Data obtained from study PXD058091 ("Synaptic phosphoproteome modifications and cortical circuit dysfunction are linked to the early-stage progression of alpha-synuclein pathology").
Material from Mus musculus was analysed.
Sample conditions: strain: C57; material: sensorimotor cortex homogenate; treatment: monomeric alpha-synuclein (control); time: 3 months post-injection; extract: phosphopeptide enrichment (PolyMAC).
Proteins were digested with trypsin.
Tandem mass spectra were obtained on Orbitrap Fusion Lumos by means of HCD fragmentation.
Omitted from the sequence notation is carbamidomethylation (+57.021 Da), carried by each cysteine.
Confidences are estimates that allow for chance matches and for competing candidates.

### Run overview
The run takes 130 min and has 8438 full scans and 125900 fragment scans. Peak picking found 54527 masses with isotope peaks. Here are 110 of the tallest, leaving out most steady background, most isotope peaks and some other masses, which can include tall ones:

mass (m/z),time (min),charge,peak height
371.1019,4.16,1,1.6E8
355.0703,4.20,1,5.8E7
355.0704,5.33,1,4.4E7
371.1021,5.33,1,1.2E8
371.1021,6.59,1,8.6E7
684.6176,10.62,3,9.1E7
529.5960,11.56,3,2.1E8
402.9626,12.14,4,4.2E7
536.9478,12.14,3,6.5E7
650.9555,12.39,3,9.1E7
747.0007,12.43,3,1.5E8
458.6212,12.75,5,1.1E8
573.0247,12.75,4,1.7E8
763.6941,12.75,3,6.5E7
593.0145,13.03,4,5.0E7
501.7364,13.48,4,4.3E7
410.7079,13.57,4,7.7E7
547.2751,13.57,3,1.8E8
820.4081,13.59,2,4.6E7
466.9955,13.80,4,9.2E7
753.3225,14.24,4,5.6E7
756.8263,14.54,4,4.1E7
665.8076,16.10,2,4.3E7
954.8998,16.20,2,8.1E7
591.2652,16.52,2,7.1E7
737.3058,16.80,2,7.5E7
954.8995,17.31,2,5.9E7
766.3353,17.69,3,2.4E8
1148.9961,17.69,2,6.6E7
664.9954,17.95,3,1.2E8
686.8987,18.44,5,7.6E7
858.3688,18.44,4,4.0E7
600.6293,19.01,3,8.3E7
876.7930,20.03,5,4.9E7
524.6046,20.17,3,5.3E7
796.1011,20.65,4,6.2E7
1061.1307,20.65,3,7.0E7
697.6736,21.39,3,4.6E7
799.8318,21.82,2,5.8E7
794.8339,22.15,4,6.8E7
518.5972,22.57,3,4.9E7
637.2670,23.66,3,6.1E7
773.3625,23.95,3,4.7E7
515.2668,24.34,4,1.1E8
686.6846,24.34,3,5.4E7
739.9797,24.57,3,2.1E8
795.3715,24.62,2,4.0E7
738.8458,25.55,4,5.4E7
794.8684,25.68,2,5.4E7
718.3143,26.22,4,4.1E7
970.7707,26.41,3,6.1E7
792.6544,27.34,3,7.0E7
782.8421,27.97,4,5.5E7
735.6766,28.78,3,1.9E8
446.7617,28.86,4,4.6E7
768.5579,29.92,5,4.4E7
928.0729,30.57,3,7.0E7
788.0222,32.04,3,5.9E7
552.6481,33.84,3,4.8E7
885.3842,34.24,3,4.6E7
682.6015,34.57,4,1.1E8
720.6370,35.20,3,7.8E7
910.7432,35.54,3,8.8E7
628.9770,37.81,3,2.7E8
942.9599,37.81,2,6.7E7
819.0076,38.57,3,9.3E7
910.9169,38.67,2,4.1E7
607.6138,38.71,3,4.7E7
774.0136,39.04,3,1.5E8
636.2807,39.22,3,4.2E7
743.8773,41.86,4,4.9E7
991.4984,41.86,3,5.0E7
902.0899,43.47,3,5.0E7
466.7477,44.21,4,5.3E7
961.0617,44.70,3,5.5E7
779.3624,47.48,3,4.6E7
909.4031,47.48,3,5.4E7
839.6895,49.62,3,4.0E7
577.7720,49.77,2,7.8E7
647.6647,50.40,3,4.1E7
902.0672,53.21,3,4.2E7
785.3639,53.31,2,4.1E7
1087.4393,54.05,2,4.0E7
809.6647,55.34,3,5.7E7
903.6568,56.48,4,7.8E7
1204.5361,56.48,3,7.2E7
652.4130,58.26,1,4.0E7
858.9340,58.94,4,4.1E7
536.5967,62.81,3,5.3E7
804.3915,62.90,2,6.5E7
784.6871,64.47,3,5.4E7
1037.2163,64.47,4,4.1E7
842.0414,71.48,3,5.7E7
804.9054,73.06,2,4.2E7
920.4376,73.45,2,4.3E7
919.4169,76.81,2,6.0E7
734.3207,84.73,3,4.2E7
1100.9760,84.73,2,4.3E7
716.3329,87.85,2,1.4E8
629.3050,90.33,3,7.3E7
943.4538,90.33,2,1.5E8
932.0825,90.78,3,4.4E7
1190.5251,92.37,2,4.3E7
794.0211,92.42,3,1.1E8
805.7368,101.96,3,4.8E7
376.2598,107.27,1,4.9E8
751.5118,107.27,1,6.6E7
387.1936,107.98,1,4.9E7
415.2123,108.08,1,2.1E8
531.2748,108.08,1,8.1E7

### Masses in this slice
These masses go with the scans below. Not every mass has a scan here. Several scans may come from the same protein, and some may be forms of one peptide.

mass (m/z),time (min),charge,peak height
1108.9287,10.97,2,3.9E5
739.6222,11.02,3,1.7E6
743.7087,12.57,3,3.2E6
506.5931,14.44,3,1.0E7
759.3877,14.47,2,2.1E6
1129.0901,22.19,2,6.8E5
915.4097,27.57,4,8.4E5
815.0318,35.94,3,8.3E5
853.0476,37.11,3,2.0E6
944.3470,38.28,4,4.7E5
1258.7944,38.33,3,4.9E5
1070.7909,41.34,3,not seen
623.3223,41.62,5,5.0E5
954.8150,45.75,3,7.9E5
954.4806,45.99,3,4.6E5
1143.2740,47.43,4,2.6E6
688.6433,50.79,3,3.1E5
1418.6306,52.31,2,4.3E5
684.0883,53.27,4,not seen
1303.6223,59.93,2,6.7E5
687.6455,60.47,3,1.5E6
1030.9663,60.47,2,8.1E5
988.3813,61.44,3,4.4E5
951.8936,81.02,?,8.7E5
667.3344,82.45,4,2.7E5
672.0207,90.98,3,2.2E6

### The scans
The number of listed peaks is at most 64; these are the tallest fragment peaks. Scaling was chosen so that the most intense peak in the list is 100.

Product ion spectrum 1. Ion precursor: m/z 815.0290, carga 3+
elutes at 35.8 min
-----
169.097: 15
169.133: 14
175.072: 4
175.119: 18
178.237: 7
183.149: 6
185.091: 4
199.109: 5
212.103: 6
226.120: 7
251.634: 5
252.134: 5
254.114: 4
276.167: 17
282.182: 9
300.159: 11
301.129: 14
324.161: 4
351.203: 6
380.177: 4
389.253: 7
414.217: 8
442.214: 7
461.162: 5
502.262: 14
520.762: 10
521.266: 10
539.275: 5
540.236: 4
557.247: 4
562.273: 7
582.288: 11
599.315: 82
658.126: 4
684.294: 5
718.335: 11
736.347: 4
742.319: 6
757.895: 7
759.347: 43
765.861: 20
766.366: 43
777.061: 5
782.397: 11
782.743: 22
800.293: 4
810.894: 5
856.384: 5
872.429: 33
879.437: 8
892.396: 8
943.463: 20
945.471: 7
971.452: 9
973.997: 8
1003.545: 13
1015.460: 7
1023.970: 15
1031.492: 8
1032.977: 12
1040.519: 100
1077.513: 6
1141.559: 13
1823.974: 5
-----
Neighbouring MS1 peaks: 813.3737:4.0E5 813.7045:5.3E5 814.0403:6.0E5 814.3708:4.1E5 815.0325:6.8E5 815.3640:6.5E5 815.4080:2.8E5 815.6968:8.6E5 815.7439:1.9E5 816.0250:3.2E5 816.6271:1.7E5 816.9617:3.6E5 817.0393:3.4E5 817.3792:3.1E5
Candidate sequences:
#1 SSPVNNHSS(ph)PSQTPALCPPETR	0.65
#2 SSPVNNHS(ph)SPSQTPALCPPETR	0.15
#3 SSPVNNHSSPS(ph)QTPALCPPETR	0.10
From: Centrosomal protein of 170 kDa (Cep170, Q6A065)
Assigned peaks, taking the likeliest candidate: int. PA at 169.10; b_2 at 175.07; y_1 at 175.12; int. SP at 185.09; int. TP at 199.11; y_4(2+) at 251.63; b_3-H2O at 254.11; y_2 at 276.17; int. PAL at 282.18; y_5(2+) at 300.16; y_6(2+) at 380.18; int. PALC at 442.21; y_4 at 502.26; y_9(2+) at 520.76; y_9(2+)+i at 521.27; int. PVNNH at 562.27; y_5-NH3 at 582.29; y_5 at 599.32; y_6-NH3 at 742.32; y_6 at 759.35; y_7 at 872.43; b_9-H3PO4 at 892.40; y_8 at 943.46; y_9 at 1040.52; y_10 at 1141.56

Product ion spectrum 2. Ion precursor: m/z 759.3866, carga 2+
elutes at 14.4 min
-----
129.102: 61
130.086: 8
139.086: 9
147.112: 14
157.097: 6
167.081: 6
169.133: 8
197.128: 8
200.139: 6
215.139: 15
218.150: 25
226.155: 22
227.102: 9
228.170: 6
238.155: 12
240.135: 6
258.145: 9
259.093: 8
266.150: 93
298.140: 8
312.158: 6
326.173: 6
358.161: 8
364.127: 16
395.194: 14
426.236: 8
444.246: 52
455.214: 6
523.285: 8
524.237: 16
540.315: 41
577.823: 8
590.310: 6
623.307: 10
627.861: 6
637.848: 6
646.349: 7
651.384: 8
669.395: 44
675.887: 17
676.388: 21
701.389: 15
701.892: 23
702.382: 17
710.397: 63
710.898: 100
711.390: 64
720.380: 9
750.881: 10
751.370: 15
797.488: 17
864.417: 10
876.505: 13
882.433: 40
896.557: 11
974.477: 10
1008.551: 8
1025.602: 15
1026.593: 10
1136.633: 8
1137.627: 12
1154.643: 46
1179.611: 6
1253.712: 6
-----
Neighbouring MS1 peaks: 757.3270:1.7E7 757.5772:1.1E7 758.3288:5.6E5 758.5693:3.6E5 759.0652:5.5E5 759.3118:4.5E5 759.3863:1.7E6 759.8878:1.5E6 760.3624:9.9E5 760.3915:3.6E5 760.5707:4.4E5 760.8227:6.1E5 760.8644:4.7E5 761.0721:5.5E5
Candidate sequences:
#1 S(ph)PVEEVKPKPEAK	0.99
From: Neurofilament medium polypeptide (Nefm, P08553)
Assigned peaks: y_1-H2O at 129.10; y_1-NH3 at 130.09; y_1 at 147.11; b_2-H3PO4 at 167.08; int. PV-CO at 169.13; int. PV at 197.13; y_2-H2O at 200.14; y_2 at 218.15; int. KP at 226.16; int. PE at 227.10; int. VK at 228.17; int. EE at 259.09; b_3-H3PO4 at 266.15; int. PEA at 298.14; int. PVE at 326.17; int. VEE at 358.16; b_3 at 364.13; b_4-H3PO4 at 395.19; y_4-H2O at 426.24; y_4 at 444.25; int. PVEE at 455.21; int. PKPEA at 523.29; b_5-H3PO4 at 524.24; y_10(2+) at 577.82; b_6-H3PO4 at 623.31; y_6-H2O at 651.38; y_6 at 669.40; y_12(2+) at 675.89; y_12(2+)+i at 676.39; prec-H3PO4(2+) at 710.40; prec-H3PO4(2+)+i at 710.90; y_7 at 797.49; y_8 at 896.56; y_9 at 1025.60; y_10-H2O at 1136.63; y_10-NH3 at 1137.63; y_10 at 1154.64; y_11 at 1253.71

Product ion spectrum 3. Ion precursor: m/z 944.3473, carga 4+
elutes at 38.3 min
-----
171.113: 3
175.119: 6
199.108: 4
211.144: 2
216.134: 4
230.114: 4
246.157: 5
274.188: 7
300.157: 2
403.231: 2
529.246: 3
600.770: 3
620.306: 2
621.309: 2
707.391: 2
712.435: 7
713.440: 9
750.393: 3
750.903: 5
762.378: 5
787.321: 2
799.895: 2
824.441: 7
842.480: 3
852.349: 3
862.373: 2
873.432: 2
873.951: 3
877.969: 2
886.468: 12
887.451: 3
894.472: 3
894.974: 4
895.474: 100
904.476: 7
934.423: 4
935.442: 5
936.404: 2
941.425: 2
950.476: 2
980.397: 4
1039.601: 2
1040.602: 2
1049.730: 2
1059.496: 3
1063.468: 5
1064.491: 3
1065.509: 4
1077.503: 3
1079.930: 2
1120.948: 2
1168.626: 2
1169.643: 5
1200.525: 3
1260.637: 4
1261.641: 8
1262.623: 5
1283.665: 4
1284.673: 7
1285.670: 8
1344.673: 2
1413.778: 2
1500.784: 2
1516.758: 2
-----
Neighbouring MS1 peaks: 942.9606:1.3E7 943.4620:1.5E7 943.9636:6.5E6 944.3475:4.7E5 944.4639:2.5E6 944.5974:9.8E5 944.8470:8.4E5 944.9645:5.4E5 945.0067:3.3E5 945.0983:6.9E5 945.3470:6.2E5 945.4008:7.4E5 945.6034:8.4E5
Candidate sequences:
#1 TPTPLMANDS(ph)T(ph)ETS(ph)EAGEEEEDHEGDSENKER	0.20
#2 TPTPLMANDS(ph)TET(ph)S(ph)EAGEEEEDHEGDSENKER	0.15
#3 TPTPLMANDS(ph)T(ph)ET(ph)SEAGEEEEDHEGDSENKER	0.10
#4 TPTPLMANDST(ph)ET(ph)S(ph)EAGEEEEDHEGDSENKER	0.10
#5 other	0.45
From: Synaptic vesicle membrane protein VAT-1 homolog-like (Vat1l, Q80TB8), if the peptide is right
Assigned peaks, taking the likeliest candidate: a_2 at 171.11; y_1 at 175.12; b_2 at 199.11; b_3 at 300.16; y_10(2+) at 600.77; y_6 at 762.38; y_13(2+) at 787.32; y_8 at 934.42; y_17(2+) at 980.40; y_9 at 1063.47; y_10 at 1200.53

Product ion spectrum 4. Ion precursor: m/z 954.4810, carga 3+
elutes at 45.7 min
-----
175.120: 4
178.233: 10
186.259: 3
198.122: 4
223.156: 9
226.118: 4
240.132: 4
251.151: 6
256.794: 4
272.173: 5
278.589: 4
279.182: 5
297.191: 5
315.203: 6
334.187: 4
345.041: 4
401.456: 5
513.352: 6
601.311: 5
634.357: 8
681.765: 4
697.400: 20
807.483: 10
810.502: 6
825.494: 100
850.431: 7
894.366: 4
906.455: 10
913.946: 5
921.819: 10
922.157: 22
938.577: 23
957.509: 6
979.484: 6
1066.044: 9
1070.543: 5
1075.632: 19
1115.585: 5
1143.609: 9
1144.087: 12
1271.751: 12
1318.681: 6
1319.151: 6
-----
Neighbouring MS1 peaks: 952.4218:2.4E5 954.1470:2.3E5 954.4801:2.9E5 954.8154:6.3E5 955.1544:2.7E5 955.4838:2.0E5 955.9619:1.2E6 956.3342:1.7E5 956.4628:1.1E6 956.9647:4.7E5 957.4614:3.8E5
Candidate sequences:
#1 KSVYGVTDETQSQS(ph)PVHIPSQPIRK	0.70
#2 KSVYGVTDETQS(ph)QSPVHIPSQPIRK	0.10
#3 KSVYGVTDET(ph)QSQSPVHIPSQPIRK	0.05
From: Regulator of G-protein signaling 6 (Rgs6, Q9Z2H2)
Assigned peaks, taking the likeliest candidate: b_2-H2O at 198.12; int. HI-CO at 223.16; int. QP at 226.12; int. HI at 251.15; b_3-H2O at 297.19; b_3 at 315.20; int. PVH at 334.19; y_4 at 513.35; b_6 at 634.36; y_7-H2O at 807.48; y_7 at 825.49; b_8 at 850.43; prec-H3PO4(3+) at 921.82; prec-H3PO4(3+)+i at 922.16; y_8 at 938.58; y_17-H3PO4(2+) at 957.51; b_9 at 979.48; y_9 at 1075.63; y_21-H3PO4(2+) at 1143.61; y_11 at 1271.75

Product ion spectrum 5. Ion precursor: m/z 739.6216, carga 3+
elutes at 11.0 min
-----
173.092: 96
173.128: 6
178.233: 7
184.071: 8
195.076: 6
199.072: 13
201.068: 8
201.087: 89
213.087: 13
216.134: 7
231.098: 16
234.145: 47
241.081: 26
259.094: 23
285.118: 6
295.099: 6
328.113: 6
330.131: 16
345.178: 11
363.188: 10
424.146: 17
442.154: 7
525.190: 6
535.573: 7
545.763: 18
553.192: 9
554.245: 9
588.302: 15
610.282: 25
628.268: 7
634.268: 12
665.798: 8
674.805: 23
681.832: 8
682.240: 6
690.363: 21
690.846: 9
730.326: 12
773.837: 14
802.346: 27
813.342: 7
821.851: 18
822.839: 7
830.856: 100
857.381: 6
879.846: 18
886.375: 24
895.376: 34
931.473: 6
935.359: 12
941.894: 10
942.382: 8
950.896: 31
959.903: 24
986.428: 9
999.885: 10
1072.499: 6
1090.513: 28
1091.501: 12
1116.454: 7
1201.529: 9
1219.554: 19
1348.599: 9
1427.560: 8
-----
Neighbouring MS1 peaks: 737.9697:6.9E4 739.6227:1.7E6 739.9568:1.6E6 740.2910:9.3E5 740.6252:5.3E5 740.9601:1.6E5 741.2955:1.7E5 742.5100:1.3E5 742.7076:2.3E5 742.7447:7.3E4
Candidate sequences:
#1 AEEEGGS(ph)EEEGSDRSPQESK	0.99
From: Neurofilament medium polypeptide (Nefm, P08553)
Assigned peaks: a_2 at 173.09; b_2 at 201.09; y_2-H2O at 216.13; int. EE-CO at 231.10; y_2 at 234.15; int. EE-H2O at 241.08; int. EE at 259.09; b_3 at 330.13; y_3-H2O at 345.18; y_3 at 363.19; y_10(2+) at 545.76; y_5 at 588.30; y_11(2+) at 610.28; y_12-H2O(2+) at 665.80; y_12(2+) at 674.81; y_13-H2O(2+) at 730.33; y_14-H3PO4(2+) at 773.84; y_15-H3PO4(2+) at 802.35; y_16-H3PO4(2+) at 830.86; y_16(2+) at 879.85; y_17-H3PO4(2+) at 895.38; y_17-H2O(2+) at 935.36; y_18-H3PO4(2+) at 959.90; y_18-H2O(2+) at 999.89; y_10-H2O at 1072.50; y_10 at 1090.51; y_11 at 1219.55; y_12 at 1348.60

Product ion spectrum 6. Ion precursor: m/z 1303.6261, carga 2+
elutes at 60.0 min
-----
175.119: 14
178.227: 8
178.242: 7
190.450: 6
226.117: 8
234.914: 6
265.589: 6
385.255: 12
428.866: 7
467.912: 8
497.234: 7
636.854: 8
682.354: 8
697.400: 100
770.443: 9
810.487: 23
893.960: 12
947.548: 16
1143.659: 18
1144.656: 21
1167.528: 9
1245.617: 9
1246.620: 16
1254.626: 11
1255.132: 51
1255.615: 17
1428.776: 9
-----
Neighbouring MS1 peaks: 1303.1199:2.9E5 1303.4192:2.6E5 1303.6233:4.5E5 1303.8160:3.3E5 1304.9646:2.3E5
Candidate sequences:
#1 SVYGVTDETQSQS(ph)PVHIPSQPIR as its M+1 isotope	0.45
#2 S(ph)VYGVTDETQSQSPVHIPSQPIR as its M+1 isotope	0.15
#3 SVYGVTDETQS(ph)QSPVHIPSQPIR as its M+1 isotope	0.10
#4 SVYGVT(ph)DETQSQSPVHIPSQPIR as its M+1 isotope	0.05
#5 other	0.25
From: Regulator of G-protein signaling 6 (Rgs6, Q9Z2H2), if the peptide is right
Assigned peaks, taking the likeliest candidate: y_1 at 175.12; int. QP at 226.12; y_3 at 385.26; y_6 at 697.40; y_7 at 810.49; y_8 at 947.55; y_10 at 1143.66; y_10+i at 1144.66; b_11 at 1167.53

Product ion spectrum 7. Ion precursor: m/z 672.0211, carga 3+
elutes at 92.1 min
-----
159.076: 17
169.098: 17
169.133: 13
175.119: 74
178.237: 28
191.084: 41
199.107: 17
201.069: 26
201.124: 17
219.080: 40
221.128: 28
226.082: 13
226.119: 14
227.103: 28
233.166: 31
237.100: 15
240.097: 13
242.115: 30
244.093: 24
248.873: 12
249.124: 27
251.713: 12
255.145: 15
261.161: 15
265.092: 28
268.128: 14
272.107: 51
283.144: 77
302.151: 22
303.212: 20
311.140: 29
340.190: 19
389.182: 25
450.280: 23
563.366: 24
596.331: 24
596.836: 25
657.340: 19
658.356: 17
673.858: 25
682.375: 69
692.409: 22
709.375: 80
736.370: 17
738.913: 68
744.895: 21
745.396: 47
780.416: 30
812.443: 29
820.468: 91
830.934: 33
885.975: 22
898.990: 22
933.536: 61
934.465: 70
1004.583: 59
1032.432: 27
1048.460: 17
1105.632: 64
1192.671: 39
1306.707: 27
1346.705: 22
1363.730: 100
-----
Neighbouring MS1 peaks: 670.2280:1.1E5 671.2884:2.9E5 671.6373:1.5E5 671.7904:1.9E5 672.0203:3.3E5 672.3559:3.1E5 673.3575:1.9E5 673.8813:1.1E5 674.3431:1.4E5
Candidate sequences: no confident match

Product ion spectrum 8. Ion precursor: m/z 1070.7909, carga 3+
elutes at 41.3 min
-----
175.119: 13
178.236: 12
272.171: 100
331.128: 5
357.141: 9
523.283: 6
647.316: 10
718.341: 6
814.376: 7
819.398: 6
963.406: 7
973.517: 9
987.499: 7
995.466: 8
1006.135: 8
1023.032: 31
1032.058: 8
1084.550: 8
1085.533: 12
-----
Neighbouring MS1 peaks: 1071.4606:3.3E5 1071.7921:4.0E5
Candidate sequences:
#1 AAKPCPTEAS(ph)PPAASPSGDSS(ph)PPATAPYDPR	0.25
#2 AAKPCPTEAS(ph)PPAAS(ph)PSGDSSPPATAPYDPR	0.20
#3 AAKPCPTEASPPAAS(ph)PSGDSS(ph)PPATAPYDPR	0.10
#4 AAKPCPTEAS(ph)PPAASPSGDS(ph)SPPATAPYDPR	0.05
#5 other	0.40
From: Zinc finger CCCH domain-containing protein 4 (Zc3h4, Q6ZPZ3), if the peptide is right
Assigned peaks, taking the likeliest candidate: y_1 at 175.12; y_2 at 272.17; int. PSGD at 357.14; y_5 at 647.32; y_6 at 718.34; y_7 at 819.40; y_9 at 987.50; b_10-H3PO4 at 995.47; y_10 at 1084.55

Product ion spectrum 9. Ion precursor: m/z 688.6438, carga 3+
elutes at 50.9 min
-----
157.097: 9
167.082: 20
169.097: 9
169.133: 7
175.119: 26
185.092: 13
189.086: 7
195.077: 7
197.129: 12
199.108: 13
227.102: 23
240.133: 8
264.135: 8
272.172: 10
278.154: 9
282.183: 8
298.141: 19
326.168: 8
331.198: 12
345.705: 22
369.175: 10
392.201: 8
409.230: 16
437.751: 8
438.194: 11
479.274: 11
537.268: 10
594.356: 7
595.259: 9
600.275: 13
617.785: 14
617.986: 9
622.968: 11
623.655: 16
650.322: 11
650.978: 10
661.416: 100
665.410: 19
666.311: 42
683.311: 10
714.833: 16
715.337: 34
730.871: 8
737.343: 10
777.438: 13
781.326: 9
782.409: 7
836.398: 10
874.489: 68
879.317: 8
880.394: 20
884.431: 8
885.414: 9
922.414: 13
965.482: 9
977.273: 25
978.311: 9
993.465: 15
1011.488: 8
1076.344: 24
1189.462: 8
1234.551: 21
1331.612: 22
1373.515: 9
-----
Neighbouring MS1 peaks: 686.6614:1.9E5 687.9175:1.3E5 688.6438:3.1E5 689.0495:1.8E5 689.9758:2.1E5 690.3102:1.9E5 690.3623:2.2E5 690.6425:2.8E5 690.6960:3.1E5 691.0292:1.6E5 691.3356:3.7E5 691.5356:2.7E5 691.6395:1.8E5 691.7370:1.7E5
Candidate sequences:
#1 RQS(ph)S(ph)QDDVLPSPALPHR as its M+1 isotope	0.90
From: Voltage-dependent L-type calcium channel subunit alpha-1D (Cacna1d, Q99246)
Assigned peaks: y_1 at 175.12; int. PAL at 282.18; y_6(2+) at 345.71; y_3-NH3 at 392.20; y_3 at 409.23; y_8(2+) at 437.75; y_7 at 777.44; y_8 at 874.49; b_7 at 977.27; b_8 at 1076.34; b_11 at 1373.52

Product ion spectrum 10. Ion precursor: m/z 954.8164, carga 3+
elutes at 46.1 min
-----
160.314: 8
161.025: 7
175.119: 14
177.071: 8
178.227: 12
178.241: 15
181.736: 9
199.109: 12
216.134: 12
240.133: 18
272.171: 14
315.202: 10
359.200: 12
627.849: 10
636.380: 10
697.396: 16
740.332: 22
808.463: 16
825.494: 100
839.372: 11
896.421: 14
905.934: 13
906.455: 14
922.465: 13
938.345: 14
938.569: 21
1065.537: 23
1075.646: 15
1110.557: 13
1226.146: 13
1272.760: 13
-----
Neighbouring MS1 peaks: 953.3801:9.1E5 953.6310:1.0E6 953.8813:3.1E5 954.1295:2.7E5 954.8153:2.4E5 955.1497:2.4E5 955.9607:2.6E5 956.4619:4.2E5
Candidate sequences:
#1 KSVYGVTDETQSQS(ph)PVHIPSQPIRK as its M+1 isotope	0.60
#2 KSVYGVTDETQS(ph)QSPVHIPSQPIRK as its M+1 isotope	0.15
#3 KSVYGVT(ph)DETQSQSPVHIPSQPIRK as its M+1 isotope	0.05
#4 KSVYGVTDET(ph)QSQSPVHIPSQPIRK as its M+1 isotope	0.05
From: Regulator of G-protein signaling 6 (Rgs6, Q9Z2H2)
Assigned peaks, taking the likeliest candidate: b_2-NH3 at 199.11; b_2 at 216.13; b_3 at 315.20; b_7-H2O(2+) at 359.20; y_11(2+) at 636.38; y_7-NH3 at 808.46; y_7 at 825.49; y_8 at 938.57; y_19-H3PO4(2+) at 1065.54; y_9 at 1075.65

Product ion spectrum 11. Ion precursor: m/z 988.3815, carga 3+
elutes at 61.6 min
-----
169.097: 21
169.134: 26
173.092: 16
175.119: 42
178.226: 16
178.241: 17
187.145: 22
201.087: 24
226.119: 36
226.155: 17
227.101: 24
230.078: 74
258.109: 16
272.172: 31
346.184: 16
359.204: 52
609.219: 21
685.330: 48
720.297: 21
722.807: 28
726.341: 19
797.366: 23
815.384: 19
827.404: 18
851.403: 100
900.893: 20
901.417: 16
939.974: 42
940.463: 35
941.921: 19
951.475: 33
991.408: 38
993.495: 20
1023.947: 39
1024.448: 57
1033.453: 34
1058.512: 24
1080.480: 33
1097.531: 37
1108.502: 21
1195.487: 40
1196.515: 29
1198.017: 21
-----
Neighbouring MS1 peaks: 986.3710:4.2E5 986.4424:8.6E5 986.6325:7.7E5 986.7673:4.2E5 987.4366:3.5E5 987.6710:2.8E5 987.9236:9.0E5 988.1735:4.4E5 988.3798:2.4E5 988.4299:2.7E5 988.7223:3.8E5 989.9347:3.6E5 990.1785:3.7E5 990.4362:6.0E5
Candidate sequences:
#1 DNYDTIYTGCDMDRLT(ph)PS(ph)PNDSPR	0.50
#2 DNYDTIY(ph)TGCDMDRLTPS(ph)PNDSPR	0.25
#3 DNYDTIYT(ph)GCDMDRLTPS(ph)PNDSPR	0.10
#4 other	0.15
From: T-box brain protein 1 (Tbr1, Q64336)
Assigned peaks, taking the likeliest candidate: y_1 at 175.12; b_2 at 230.08; y_2 at 272.17; y_3 at 359.20; b_5 at 609.22; y_6 at 685.33; y_8-H3PO4 at 851.40

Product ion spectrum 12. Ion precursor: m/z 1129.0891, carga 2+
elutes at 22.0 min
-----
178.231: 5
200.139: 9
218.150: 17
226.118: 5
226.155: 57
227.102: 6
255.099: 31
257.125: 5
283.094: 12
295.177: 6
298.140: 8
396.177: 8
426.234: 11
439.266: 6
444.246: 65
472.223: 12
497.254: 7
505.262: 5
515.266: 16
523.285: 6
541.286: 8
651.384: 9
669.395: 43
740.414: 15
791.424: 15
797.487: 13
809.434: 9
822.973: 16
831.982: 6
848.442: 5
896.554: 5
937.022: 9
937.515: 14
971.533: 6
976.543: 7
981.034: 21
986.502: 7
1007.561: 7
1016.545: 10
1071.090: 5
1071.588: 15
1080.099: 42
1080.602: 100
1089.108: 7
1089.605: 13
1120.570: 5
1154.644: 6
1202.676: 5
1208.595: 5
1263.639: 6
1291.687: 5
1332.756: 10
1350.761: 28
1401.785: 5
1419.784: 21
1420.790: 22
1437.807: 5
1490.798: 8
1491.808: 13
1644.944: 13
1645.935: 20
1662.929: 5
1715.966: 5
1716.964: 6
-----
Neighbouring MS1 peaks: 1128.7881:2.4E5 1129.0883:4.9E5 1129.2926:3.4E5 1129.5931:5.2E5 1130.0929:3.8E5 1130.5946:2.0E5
Relative to scan 2, this peptide measures about 739.40 Da heavier. The peaks in common include scan 2's y_2, y_4, y_6, y_7, y_8 and y_10.
Candidate sequences:
#1 AKSPMPKS(ph)PVEEVKPKPEAK	0.99
From: Neurofilament medium polypeptide (Nefm, P08553)
Assigned peaks: b_2 at 200.14; y_2 at 218.15; int. PK at 226.16; int. PE at 227.10; int. PEA at 298.14; y_4-H2O at 426.23; y_4 at 444.25; b_5-H2O at 497.25; b_5 at 515.27; int. PKPEA at 523.29; y_6-H2O at 651.38; y_6 at 669.40; b_7 at 740.41; y_7 at 797.49; b_8-H3PO4 at 809.43; y_15-H3PO4(2+) at 822.97; y_8 at 896.55; y_17-H3PO4(2+) at 937.02; b_18-H3PO4(2+) at 971.53; prec-H3PO4(2+) at 1080.10; prec-H3PO4(2+)+i at 1080.60; prec-NH3(2+) at 1120.57; y_10 at 1154.64; b_12-H3PO4 at 1263.64; y_12-H2O at 1332.76; y_12 at 1350.76; y_13-H3PO4 at 1419.78; y_13-H3PO4+i at 1420.79; b_14-H3PO4 at 1490.80; b_14-H3PO4+i at 1491.81; y_15-H3PO4 at 1644.94; y_15-H3PO4+i at 1645.94; b_16-H3PO4 at 1715.97; b_16-H3PO4+i at 1716.96

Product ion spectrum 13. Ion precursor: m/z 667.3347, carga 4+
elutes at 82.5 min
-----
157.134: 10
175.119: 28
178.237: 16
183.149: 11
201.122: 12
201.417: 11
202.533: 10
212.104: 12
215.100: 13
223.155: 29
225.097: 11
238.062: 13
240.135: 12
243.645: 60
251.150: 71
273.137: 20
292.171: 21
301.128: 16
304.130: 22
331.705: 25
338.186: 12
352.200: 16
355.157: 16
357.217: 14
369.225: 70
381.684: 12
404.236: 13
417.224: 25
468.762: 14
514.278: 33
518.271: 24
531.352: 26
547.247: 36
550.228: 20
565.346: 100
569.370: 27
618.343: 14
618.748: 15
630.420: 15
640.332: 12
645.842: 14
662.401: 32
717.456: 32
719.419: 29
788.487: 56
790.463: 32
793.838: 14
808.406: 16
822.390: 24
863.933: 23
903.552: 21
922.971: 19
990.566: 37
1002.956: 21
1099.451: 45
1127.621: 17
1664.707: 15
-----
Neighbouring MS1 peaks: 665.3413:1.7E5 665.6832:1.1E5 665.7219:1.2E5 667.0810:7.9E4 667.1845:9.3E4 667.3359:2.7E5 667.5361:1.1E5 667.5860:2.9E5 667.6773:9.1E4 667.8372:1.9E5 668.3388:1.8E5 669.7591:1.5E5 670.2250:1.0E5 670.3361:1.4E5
Candidate sequences:
#1 HLPS(ph)PPLTQEMDLHSIAGPPVPPR	0.99
From: Son of sevenless homolog 1 (Sos1, Q62245)
Assigned peaks: y_1 at 175.12; int. SI at 201.12; a_2 at 223.16; int. HS at 225.10; b_2 at 251.15; y_6(2+) at 331.71; y_3-NH3 at 352.20; b_6(2+) at 355.16; y_3 at 369.23; b_4-H3PO4 at 417.22; b_5-H3PO4 at 514.28; y_5 at 565.35; y_6 at 662.40; y_7 at 719.42; y_8 at 790.46; y_15(2+) at 808.41; b_7 at 822.39; y_16-NH3(2+) at 863.93; y_9 at 903.55; y_17(2+) at 922.97; y_10 at 990.57; b_18(2+) at 1002.96; y_11 at 1127.62

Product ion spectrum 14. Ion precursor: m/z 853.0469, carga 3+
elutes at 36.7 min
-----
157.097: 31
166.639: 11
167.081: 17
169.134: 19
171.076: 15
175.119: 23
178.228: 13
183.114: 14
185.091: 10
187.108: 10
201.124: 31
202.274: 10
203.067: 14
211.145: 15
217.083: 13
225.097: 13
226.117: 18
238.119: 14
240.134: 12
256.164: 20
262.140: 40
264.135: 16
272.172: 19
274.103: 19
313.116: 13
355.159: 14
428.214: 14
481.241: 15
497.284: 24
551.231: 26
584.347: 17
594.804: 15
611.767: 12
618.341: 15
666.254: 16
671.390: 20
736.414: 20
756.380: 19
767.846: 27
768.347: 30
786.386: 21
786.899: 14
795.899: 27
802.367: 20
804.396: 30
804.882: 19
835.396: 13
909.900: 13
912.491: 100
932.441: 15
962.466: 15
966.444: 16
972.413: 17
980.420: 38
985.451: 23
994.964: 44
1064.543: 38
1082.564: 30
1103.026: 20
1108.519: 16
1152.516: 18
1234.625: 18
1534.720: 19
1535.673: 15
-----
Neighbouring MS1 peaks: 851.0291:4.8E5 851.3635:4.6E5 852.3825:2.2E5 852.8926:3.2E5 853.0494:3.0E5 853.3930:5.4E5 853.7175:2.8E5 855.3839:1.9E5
Candidate sequences:
#1 GVVTNGLDVS(ph)PAEEKKGEDSSDDK as its M+1 isotope	0.70
#2 GVVT(ph)N(deam)GLDVSPAEEKKGEDSSDDK	0.10
#3 other	0.20
From: Neurofilament medium polypeptide (Nefm, P08553), if the peptide is right
Assigned peaks, taking the likeliest candidate: b_2 at 157.10; b_3 at 256.16; y_2 at 262.14; y_5 at 551.23; y_6 at 666.25; b_8 at 756.38; y_14(2+) at 767.85; y_14(2+)+i at 768.35; y_15-H3PO4(2+) at 802.37; y_9 at 980.42; b_19-NH3(2+) at 994.96; y_10 at 1108.52

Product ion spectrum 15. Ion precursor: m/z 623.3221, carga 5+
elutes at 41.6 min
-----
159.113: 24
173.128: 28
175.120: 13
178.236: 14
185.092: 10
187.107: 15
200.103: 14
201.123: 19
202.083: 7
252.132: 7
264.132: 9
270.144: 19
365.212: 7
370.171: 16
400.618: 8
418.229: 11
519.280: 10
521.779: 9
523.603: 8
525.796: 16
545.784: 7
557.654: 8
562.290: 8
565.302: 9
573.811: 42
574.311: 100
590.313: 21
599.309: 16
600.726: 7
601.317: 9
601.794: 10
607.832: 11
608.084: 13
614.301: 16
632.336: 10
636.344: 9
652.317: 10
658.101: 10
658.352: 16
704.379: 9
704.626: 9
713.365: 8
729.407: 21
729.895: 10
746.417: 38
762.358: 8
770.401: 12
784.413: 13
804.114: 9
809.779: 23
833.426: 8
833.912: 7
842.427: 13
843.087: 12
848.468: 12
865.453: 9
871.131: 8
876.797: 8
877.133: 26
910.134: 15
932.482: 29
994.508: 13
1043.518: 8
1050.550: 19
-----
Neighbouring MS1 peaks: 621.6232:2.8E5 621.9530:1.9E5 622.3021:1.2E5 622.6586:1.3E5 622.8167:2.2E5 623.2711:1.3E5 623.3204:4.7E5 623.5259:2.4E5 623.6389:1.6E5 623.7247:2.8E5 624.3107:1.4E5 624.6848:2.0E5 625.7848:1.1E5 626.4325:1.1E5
Candidate sequences:
#1 VTSVSNPTIKPHSVPS(ph)HTLPSHPLTPSSK	0.60
#2 VTSVSNPTIKPHSVPSHT(ph)LPSHPLTPSSK	0.30
#3 other	0.10
From: Rho guanine nucleotide exchange factor 7 (Arhgef7, Q9ES28)
Assigned peaks, taking the likeliest candidate: a_2 at 173.13; b_2 at 201.12; b_3-H2O at 270.14; y_7(2+) at 365.21; y_4 at 418.23; y_5 at 519.28; y_11-NH3(2+) at 573.81; y_7 at 729.41; y_15-H3PO4(2+) at 784.41; y_23(3+) at 842.43; y_8-H2O at 848.47; b_24(3+) at 865.45; y_19-H3PO4(2+) at 994.51; y_19(2+) at 1043.52; y_10 at 1050.55

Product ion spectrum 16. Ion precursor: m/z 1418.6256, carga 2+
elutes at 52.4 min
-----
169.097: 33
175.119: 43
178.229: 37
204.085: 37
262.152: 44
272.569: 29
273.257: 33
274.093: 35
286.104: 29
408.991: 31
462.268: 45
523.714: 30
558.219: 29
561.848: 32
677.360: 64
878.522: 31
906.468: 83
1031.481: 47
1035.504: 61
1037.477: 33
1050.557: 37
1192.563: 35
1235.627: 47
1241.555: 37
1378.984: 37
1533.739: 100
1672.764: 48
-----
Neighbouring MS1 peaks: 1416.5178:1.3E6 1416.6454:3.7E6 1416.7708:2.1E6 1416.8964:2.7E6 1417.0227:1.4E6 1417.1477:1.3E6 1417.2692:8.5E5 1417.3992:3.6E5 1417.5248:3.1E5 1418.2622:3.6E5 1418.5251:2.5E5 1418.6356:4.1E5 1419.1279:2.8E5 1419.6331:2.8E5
Candidate sequences:
#1 SQSSEGVSSLSSS(ph)PSNSLETQSQSLSR	0.25
#2 SQSS(ph)EGVSSLSSSPSNSLETQSQSLSR	0.15
#3 S(ph)QSSEGVSSLSSSPSNSLETQSQSLSR	0.10
#4 SQS(ph)SEGVSSLSSSPSNSLETQSQSLSR	0.10
#5 other	0.40
From: Ubiquitin conjugation factor E4 B (Ube4b, Q9ES00), if the peptide is right
Assigned peaks, taking the likeliest candidate: y_1 at 175.12; y_2 at 262.15; b_3-NH3 at 286.10; y_4 at 462.27; b_6-H2O at 558.22; y_6 at 677.36; y_8 at 906.47; y_9 at 1035.50; y_11 at 1235.63; y_14 at 1533.74

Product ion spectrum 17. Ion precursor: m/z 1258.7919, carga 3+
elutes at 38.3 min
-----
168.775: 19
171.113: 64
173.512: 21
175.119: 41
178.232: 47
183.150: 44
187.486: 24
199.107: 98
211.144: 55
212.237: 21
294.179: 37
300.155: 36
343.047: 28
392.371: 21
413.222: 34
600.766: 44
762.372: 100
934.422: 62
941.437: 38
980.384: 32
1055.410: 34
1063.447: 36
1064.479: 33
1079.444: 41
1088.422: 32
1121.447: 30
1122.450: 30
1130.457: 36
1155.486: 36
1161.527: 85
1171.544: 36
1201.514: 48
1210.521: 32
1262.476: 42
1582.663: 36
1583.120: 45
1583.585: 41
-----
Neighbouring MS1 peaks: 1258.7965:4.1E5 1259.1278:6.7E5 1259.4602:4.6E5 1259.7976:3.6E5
Candidate sequences:
#1 TPTPLMANDS(ph)T(ph)ET(ph)SEAGEEEEDHEGDSENKER	0.45
#2 TPTPLMANDS(ph)TET(ph)S(ph)EAGEEEEDHEGDSENKER	0.10
#3 TPTPLMANDS(ph)T(ph)ETS(ph)EAGEEEEDHEGDSENKER	0.10
#4 TPTPLMANDST(ph)ET(ph)S(ph)EAGEEEEDHEGDSENKER	0.10
#5 other	0.25
From: Synaptic vesicle membrane protein VAT-1 homolog-like (Vat1l, Q80TB8), if the peptide is right
Assigned peaks, taking the likeliest candidate: a_2 at 171.11; y_1 at 175.12; int. PL-CO at 183.15; b_2 at 199.11; int. PL at 211.14; b_3 at 300.16; int. PLMA at 413.22; y_10(2+) at 600.77; y_6 at 762.37; y_8 at 934.42; b_9 at 941.44; y_17(2+) at 980.38; y_9 at 1063.45; y_19(2+) at 1088.42

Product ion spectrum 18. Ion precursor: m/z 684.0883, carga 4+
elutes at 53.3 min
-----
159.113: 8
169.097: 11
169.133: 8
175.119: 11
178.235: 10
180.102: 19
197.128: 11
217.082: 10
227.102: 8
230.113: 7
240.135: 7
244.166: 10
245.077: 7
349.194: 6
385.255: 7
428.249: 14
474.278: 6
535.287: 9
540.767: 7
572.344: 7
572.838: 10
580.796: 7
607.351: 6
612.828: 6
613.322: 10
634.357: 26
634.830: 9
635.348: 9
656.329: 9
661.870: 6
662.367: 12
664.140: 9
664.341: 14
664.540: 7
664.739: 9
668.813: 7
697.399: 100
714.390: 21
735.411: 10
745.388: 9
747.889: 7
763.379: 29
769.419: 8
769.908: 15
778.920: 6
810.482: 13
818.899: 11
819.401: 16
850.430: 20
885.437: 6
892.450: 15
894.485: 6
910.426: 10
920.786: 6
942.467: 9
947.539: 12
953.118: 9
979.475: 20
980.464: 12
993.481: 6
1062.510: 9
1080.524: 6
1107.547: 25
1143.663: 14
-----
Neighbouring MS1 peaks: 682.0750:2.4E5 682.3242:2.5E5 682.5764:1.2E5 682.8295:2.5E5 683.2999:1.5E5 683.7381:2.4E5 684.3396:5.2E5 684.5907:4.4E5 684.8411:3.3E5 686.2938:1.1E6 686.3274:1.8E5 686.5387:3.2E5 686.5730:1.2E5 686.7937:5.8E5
Candidate sequences:
#1 KSVYGVTDETQSQS(ph)PVHIPSQPIR	0.80
#2 KSVYGVTDETQS(ph)QSPVHIPSQPIR	0.15
From: Regulator of G-protein signaling 6 (Rgs6, Q9Z2H2)
Assigned peaks, taking the likeliest candidate: int. PV-CO at 169.13; y_1 at 175.12; int. PV at 197.13; int. TD at 217.08; int. TQ at 230.11; int. DE at 245.08; y_3 at 385.26; y_8(2+) at 474.28; b_5 at 535.29; b_10(2+) at 540.77; b_6 at 634.36; y_6 at 697.40; y_13-H3PO4(2+) at 714.39; b_7 at 735.41; y_13(2+) at 763.38; y_7 at 810.48; y_14-NH3(2+) at 818.90; y_14-NH3(2+)+i at 819.40; b_8 at 850.43; y_8 at 947.54; b_9 at 979.48; b_10-H2O at 1062.51; b_10 at 1080.52; y_10 at 1143.66

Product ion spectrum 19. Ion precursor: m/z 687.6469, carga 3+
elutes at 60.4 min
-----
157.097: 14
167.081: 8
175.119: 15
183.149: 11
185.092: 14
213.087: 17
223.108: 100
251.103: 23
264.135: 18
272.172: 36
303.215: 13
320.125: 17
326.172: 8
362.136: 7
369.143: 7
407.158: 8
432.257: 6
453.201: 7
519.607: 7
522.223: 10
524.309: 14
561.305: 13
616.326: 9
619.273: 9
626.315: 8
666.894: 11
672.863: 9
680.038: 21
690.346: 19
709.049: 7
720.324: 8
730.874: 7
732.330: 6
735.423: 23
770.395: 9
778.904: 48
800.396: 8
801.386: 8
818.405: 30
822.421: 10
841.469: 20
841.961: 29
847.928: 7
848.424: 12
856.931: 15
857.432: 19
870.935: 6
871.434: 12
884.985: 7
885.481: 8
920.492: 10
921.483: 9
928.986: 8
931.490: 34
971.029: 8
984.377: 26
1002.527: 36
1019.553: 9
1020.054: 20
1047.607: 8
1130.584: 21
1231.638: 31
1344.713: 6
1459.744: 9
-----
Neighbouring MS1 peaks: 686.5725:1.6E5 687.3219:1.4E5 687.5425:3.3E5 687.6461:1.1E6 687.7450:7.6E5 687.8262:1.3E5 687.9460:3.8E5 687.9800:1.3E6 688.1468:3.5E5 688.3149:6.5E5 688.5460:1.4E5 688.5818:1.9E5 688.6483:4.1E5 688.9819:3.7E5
Candidate sequences:
#1 SYS(ph)SPDITQALQEEEKR	0.90
#2 SYSS(ph)PDITQALQEEEKR	0.10
From: Ubiquitin carboxyl-terminal hydrolase 8 (Usp8, Q80U87)
Assigned peaks, taking the likeliest candidate: int. SP-CO at 157.10; int. SP-H2O at 167.08; y_1 at 175.12; int. SP at 185.09; int. PD at 213.09; a_2 at 223.11; b_2 at 251.10; y_2 at 303.22; b_3-H3PO4 at 320.13; int. PDI at 326.17; b_4-H3PO4 at 407.16; y_3 at 432.26; y_4 at 561.31; y_10(2+) at 616.33; int. PDITQA at 626.32; y_11(2+) at 672.86; y_5 at 690.35; b_7-H3PO4 at 732.33; y_13-NH3(2+) at 770.40; y_13(2+) at 778.90; y_6-H2O at 800.40; y_6-NH3 at 801.39; y_6 at 818.41; y_14(2+) at 822.42; y_15-H3PO4(2+) at 856.93; y_15-H3PO4(2+)+i at 857.43; y_7 at 931.49; y_8 at 1002.53; y_9 at 1130.58; y_10 at 1231.64; y_11 at 1344.71; y_12 at 1459.74

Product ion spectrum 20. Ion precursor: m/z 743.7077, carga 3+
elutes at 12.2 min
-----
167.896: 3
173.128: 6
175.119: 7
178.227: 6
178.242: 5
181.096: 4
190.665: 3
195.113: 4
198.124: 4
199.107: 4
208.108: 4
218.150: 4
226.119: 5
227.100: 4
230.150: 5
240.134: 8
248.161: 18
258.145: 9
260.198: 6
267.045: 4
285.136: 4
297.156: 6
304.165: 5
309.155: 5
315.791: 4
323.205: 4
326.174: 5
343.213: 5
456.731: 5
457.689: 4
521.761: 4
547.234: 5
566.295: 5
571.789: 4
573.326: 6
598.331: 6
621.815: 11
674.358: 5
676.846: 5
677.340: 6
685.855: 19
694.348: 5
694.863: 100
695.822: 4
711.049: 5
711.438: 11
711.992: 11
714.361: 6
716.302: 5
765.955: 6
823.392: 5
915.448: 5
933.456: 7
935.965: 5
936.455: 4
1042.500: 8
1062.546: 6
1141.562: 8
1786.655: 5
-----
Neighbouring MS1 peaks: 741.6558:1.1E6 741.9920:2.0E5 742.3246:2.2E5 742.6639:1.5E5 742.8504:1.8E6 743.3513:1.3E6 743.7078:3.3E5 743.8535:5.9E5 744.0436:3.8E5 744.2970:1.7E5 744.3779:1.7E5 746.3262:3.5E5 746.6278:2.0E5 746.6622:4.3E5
Candidate sequences: no peptide assigned

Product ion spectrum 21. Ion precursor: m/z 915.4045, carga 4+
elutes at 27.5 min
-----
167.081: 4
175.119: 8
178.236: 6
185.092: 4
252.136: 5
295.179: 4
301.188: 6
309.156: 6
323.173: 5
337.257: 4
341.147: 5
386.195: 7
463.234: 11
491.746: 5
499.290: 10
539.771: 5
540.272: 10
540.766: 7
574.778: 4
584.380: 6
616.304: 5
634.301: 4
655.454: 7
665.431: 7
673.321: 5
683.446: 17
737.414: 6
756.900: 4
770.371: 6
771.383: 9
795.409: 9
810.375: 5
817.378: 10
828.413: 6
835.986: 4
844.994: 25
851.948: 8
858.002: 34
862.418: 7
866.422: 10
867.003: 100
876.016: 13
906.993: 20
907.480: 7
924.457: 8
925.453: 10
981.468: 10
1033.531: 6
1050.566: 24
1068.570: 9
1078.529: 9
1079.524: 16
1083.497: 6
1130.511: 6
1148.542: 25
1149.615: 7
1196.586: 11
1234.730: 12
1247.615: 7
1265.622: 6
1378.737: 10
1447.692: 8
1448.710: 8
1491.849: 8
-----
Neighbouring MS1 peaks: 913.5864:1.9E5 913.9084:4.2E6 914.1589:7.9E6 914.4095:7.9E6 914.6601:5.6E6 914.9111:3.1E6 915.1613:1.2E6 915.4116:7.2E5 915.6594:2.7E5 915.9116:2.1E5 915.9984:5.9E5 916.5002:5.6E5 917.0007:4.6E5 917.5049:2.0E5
Candidate sequences: none found

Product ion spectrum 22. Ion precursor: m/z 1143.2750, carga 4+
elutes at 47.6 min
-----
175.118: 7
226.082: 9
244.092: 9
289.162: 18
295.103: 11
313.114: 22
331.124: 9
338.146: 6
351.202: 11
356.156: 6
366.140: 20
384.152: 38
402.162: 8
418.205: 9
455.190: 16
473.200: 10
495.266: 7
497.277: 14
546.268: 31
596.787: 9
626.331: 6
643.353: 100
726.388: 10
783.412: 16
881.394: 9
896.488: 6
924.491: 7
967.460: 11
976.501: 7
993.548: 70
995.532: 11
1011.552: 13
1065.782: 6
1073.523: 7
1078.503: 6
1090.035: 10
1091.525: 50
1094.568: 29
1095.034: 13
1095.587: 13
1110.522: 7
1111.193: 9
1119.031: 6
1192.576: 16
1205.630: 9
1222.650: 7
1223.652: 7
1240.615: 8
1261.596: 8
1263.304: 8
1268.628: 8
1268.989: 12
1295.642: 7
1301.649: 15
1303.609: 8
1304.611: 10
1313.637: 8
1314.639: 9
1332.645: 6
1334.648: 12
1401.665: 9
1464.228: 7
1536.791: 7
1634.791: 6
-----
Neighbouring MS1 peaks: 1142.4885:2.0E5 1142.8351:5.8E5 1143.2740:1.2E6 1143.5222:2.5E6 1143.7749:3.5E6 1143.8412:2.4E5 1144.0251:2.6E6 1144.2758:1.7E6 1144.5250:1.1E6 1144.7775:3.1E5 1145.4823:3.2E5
Candidate sequences: unknown

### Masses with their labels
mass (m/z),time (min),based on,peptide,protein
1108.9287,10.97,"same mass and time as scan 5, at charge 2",AEEEGGS(ph)EEEGSDRSPQESK,Nefm
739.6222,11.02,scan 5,AEEEGGS(ph)EEEGSDRSPQESK,Nefm
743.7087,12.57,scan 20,unlabelled,-
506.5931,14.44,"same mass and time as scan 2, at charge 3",S(ph)PVEEVKPKPEAK,Nefm
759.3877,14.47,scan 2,S(ph)PVEEVKPKPEAK,Nefm
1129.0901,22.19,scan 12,AKSPMPKS(ph)PVEEVKPKPEAK,Nefm
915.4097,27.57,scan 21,unlabelled,-
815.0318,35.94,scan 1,SSPVNNHSS(ph)PSQTPALCPPETR (site uncertain),Cep170
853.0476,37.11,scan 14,GVVTNGLDVS(ph)PAEEKKGEDSSDDK as its M+1 isotope (uncertain),"Nefm, if the peptide is right"
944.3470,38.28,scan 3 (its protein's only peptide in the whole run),TPTPLMANDS(ph)T(ph)ETS(ph)EAGEEEEDHEGDSENKER (only a guess),"Vat1l, if the peptide is right (rests on one peptide)"
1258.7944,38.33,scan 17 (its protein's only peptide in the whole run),TPTPLMANDS(ph)T(ph)ET(ph)SEAGEEEEDHEGDSENKER (only a guess),"Vat1l, if the peptide is right (rests on one peptide)"
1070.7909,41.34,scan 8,AAKPCPTEAS(ph)PPAASPSGDSS(ph)PPATAPYDPR (only a guess),"Zc3h4, if the peptide is right"
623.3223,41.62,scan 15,VTSVSNPTIKPHSVPS(ph)HTLPSHPLTPSSK (site uncertain),Arhgef7
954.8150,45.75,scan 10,KSVYGVTDETQSQS(ph)PVHIPSQPIRK as its M+1 isotope (site uncertain),Rgs6
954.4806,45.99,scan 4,KSVYGVTDETQSQS(ph)PVHIPSQPIRK (site uncertain),Rgs6
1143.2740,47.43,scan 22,unlabelled,-
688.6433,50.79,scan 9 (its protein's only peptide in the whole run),RQS(ph)S(ph)QDDVLPSPALPHR as its M+1 isotope,Cacna1d (rests on one peptide)
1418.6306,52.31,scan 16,SQSSEGVSSLSSS(ph)PSNSLETQSQSLSR (only a guess),"Ube4b, if the peptide is right"
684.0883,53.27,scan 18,KSVYGVTDETQSQS(ph)PVHIPSQPIR (site uncertain),Rgs6
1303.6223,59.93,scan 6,SVYGVTDETQSQS(ph)PVHIPSQPIR as its M+1 isotope (only a guess),"Rgs6, if the peptide is right"
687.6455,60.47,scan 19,SYS(ph)SPDITQALQEEEKR (site uncertain),Usp8
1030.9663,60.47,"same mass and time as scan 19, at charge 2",SYS(ph)SPDITQALQEEEKR (site uncertain),Usp8
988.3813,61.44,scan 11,DNYDTIYTGCDMDRLT(ph)PS(ph)PNDSPR (site uncertain),Tbr1
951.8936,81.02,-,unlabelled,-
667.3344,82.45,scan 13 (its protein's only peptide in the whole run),HLPS(ph)PPLTQEMDLHSIAGPPVPPR,Sos1 (rests on one peptide)
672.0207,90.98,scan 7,unlabelled,-

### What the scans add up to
- Scans 2, 5 and 12: 3 peptides of Neurofilament medium polypeptide (Nefm, P08553). These scans cover residues 603-622 and 709-728 of its 848 residues. Scan 14 may belong here too.
- Scans 4, 10 and 18: 2 peptides of Regulator of G-protein signaling 6 (Rgs6, Q9Z2H2). These scans cover residues 231-255 of its 472 residues. Scan 6 may belong here too.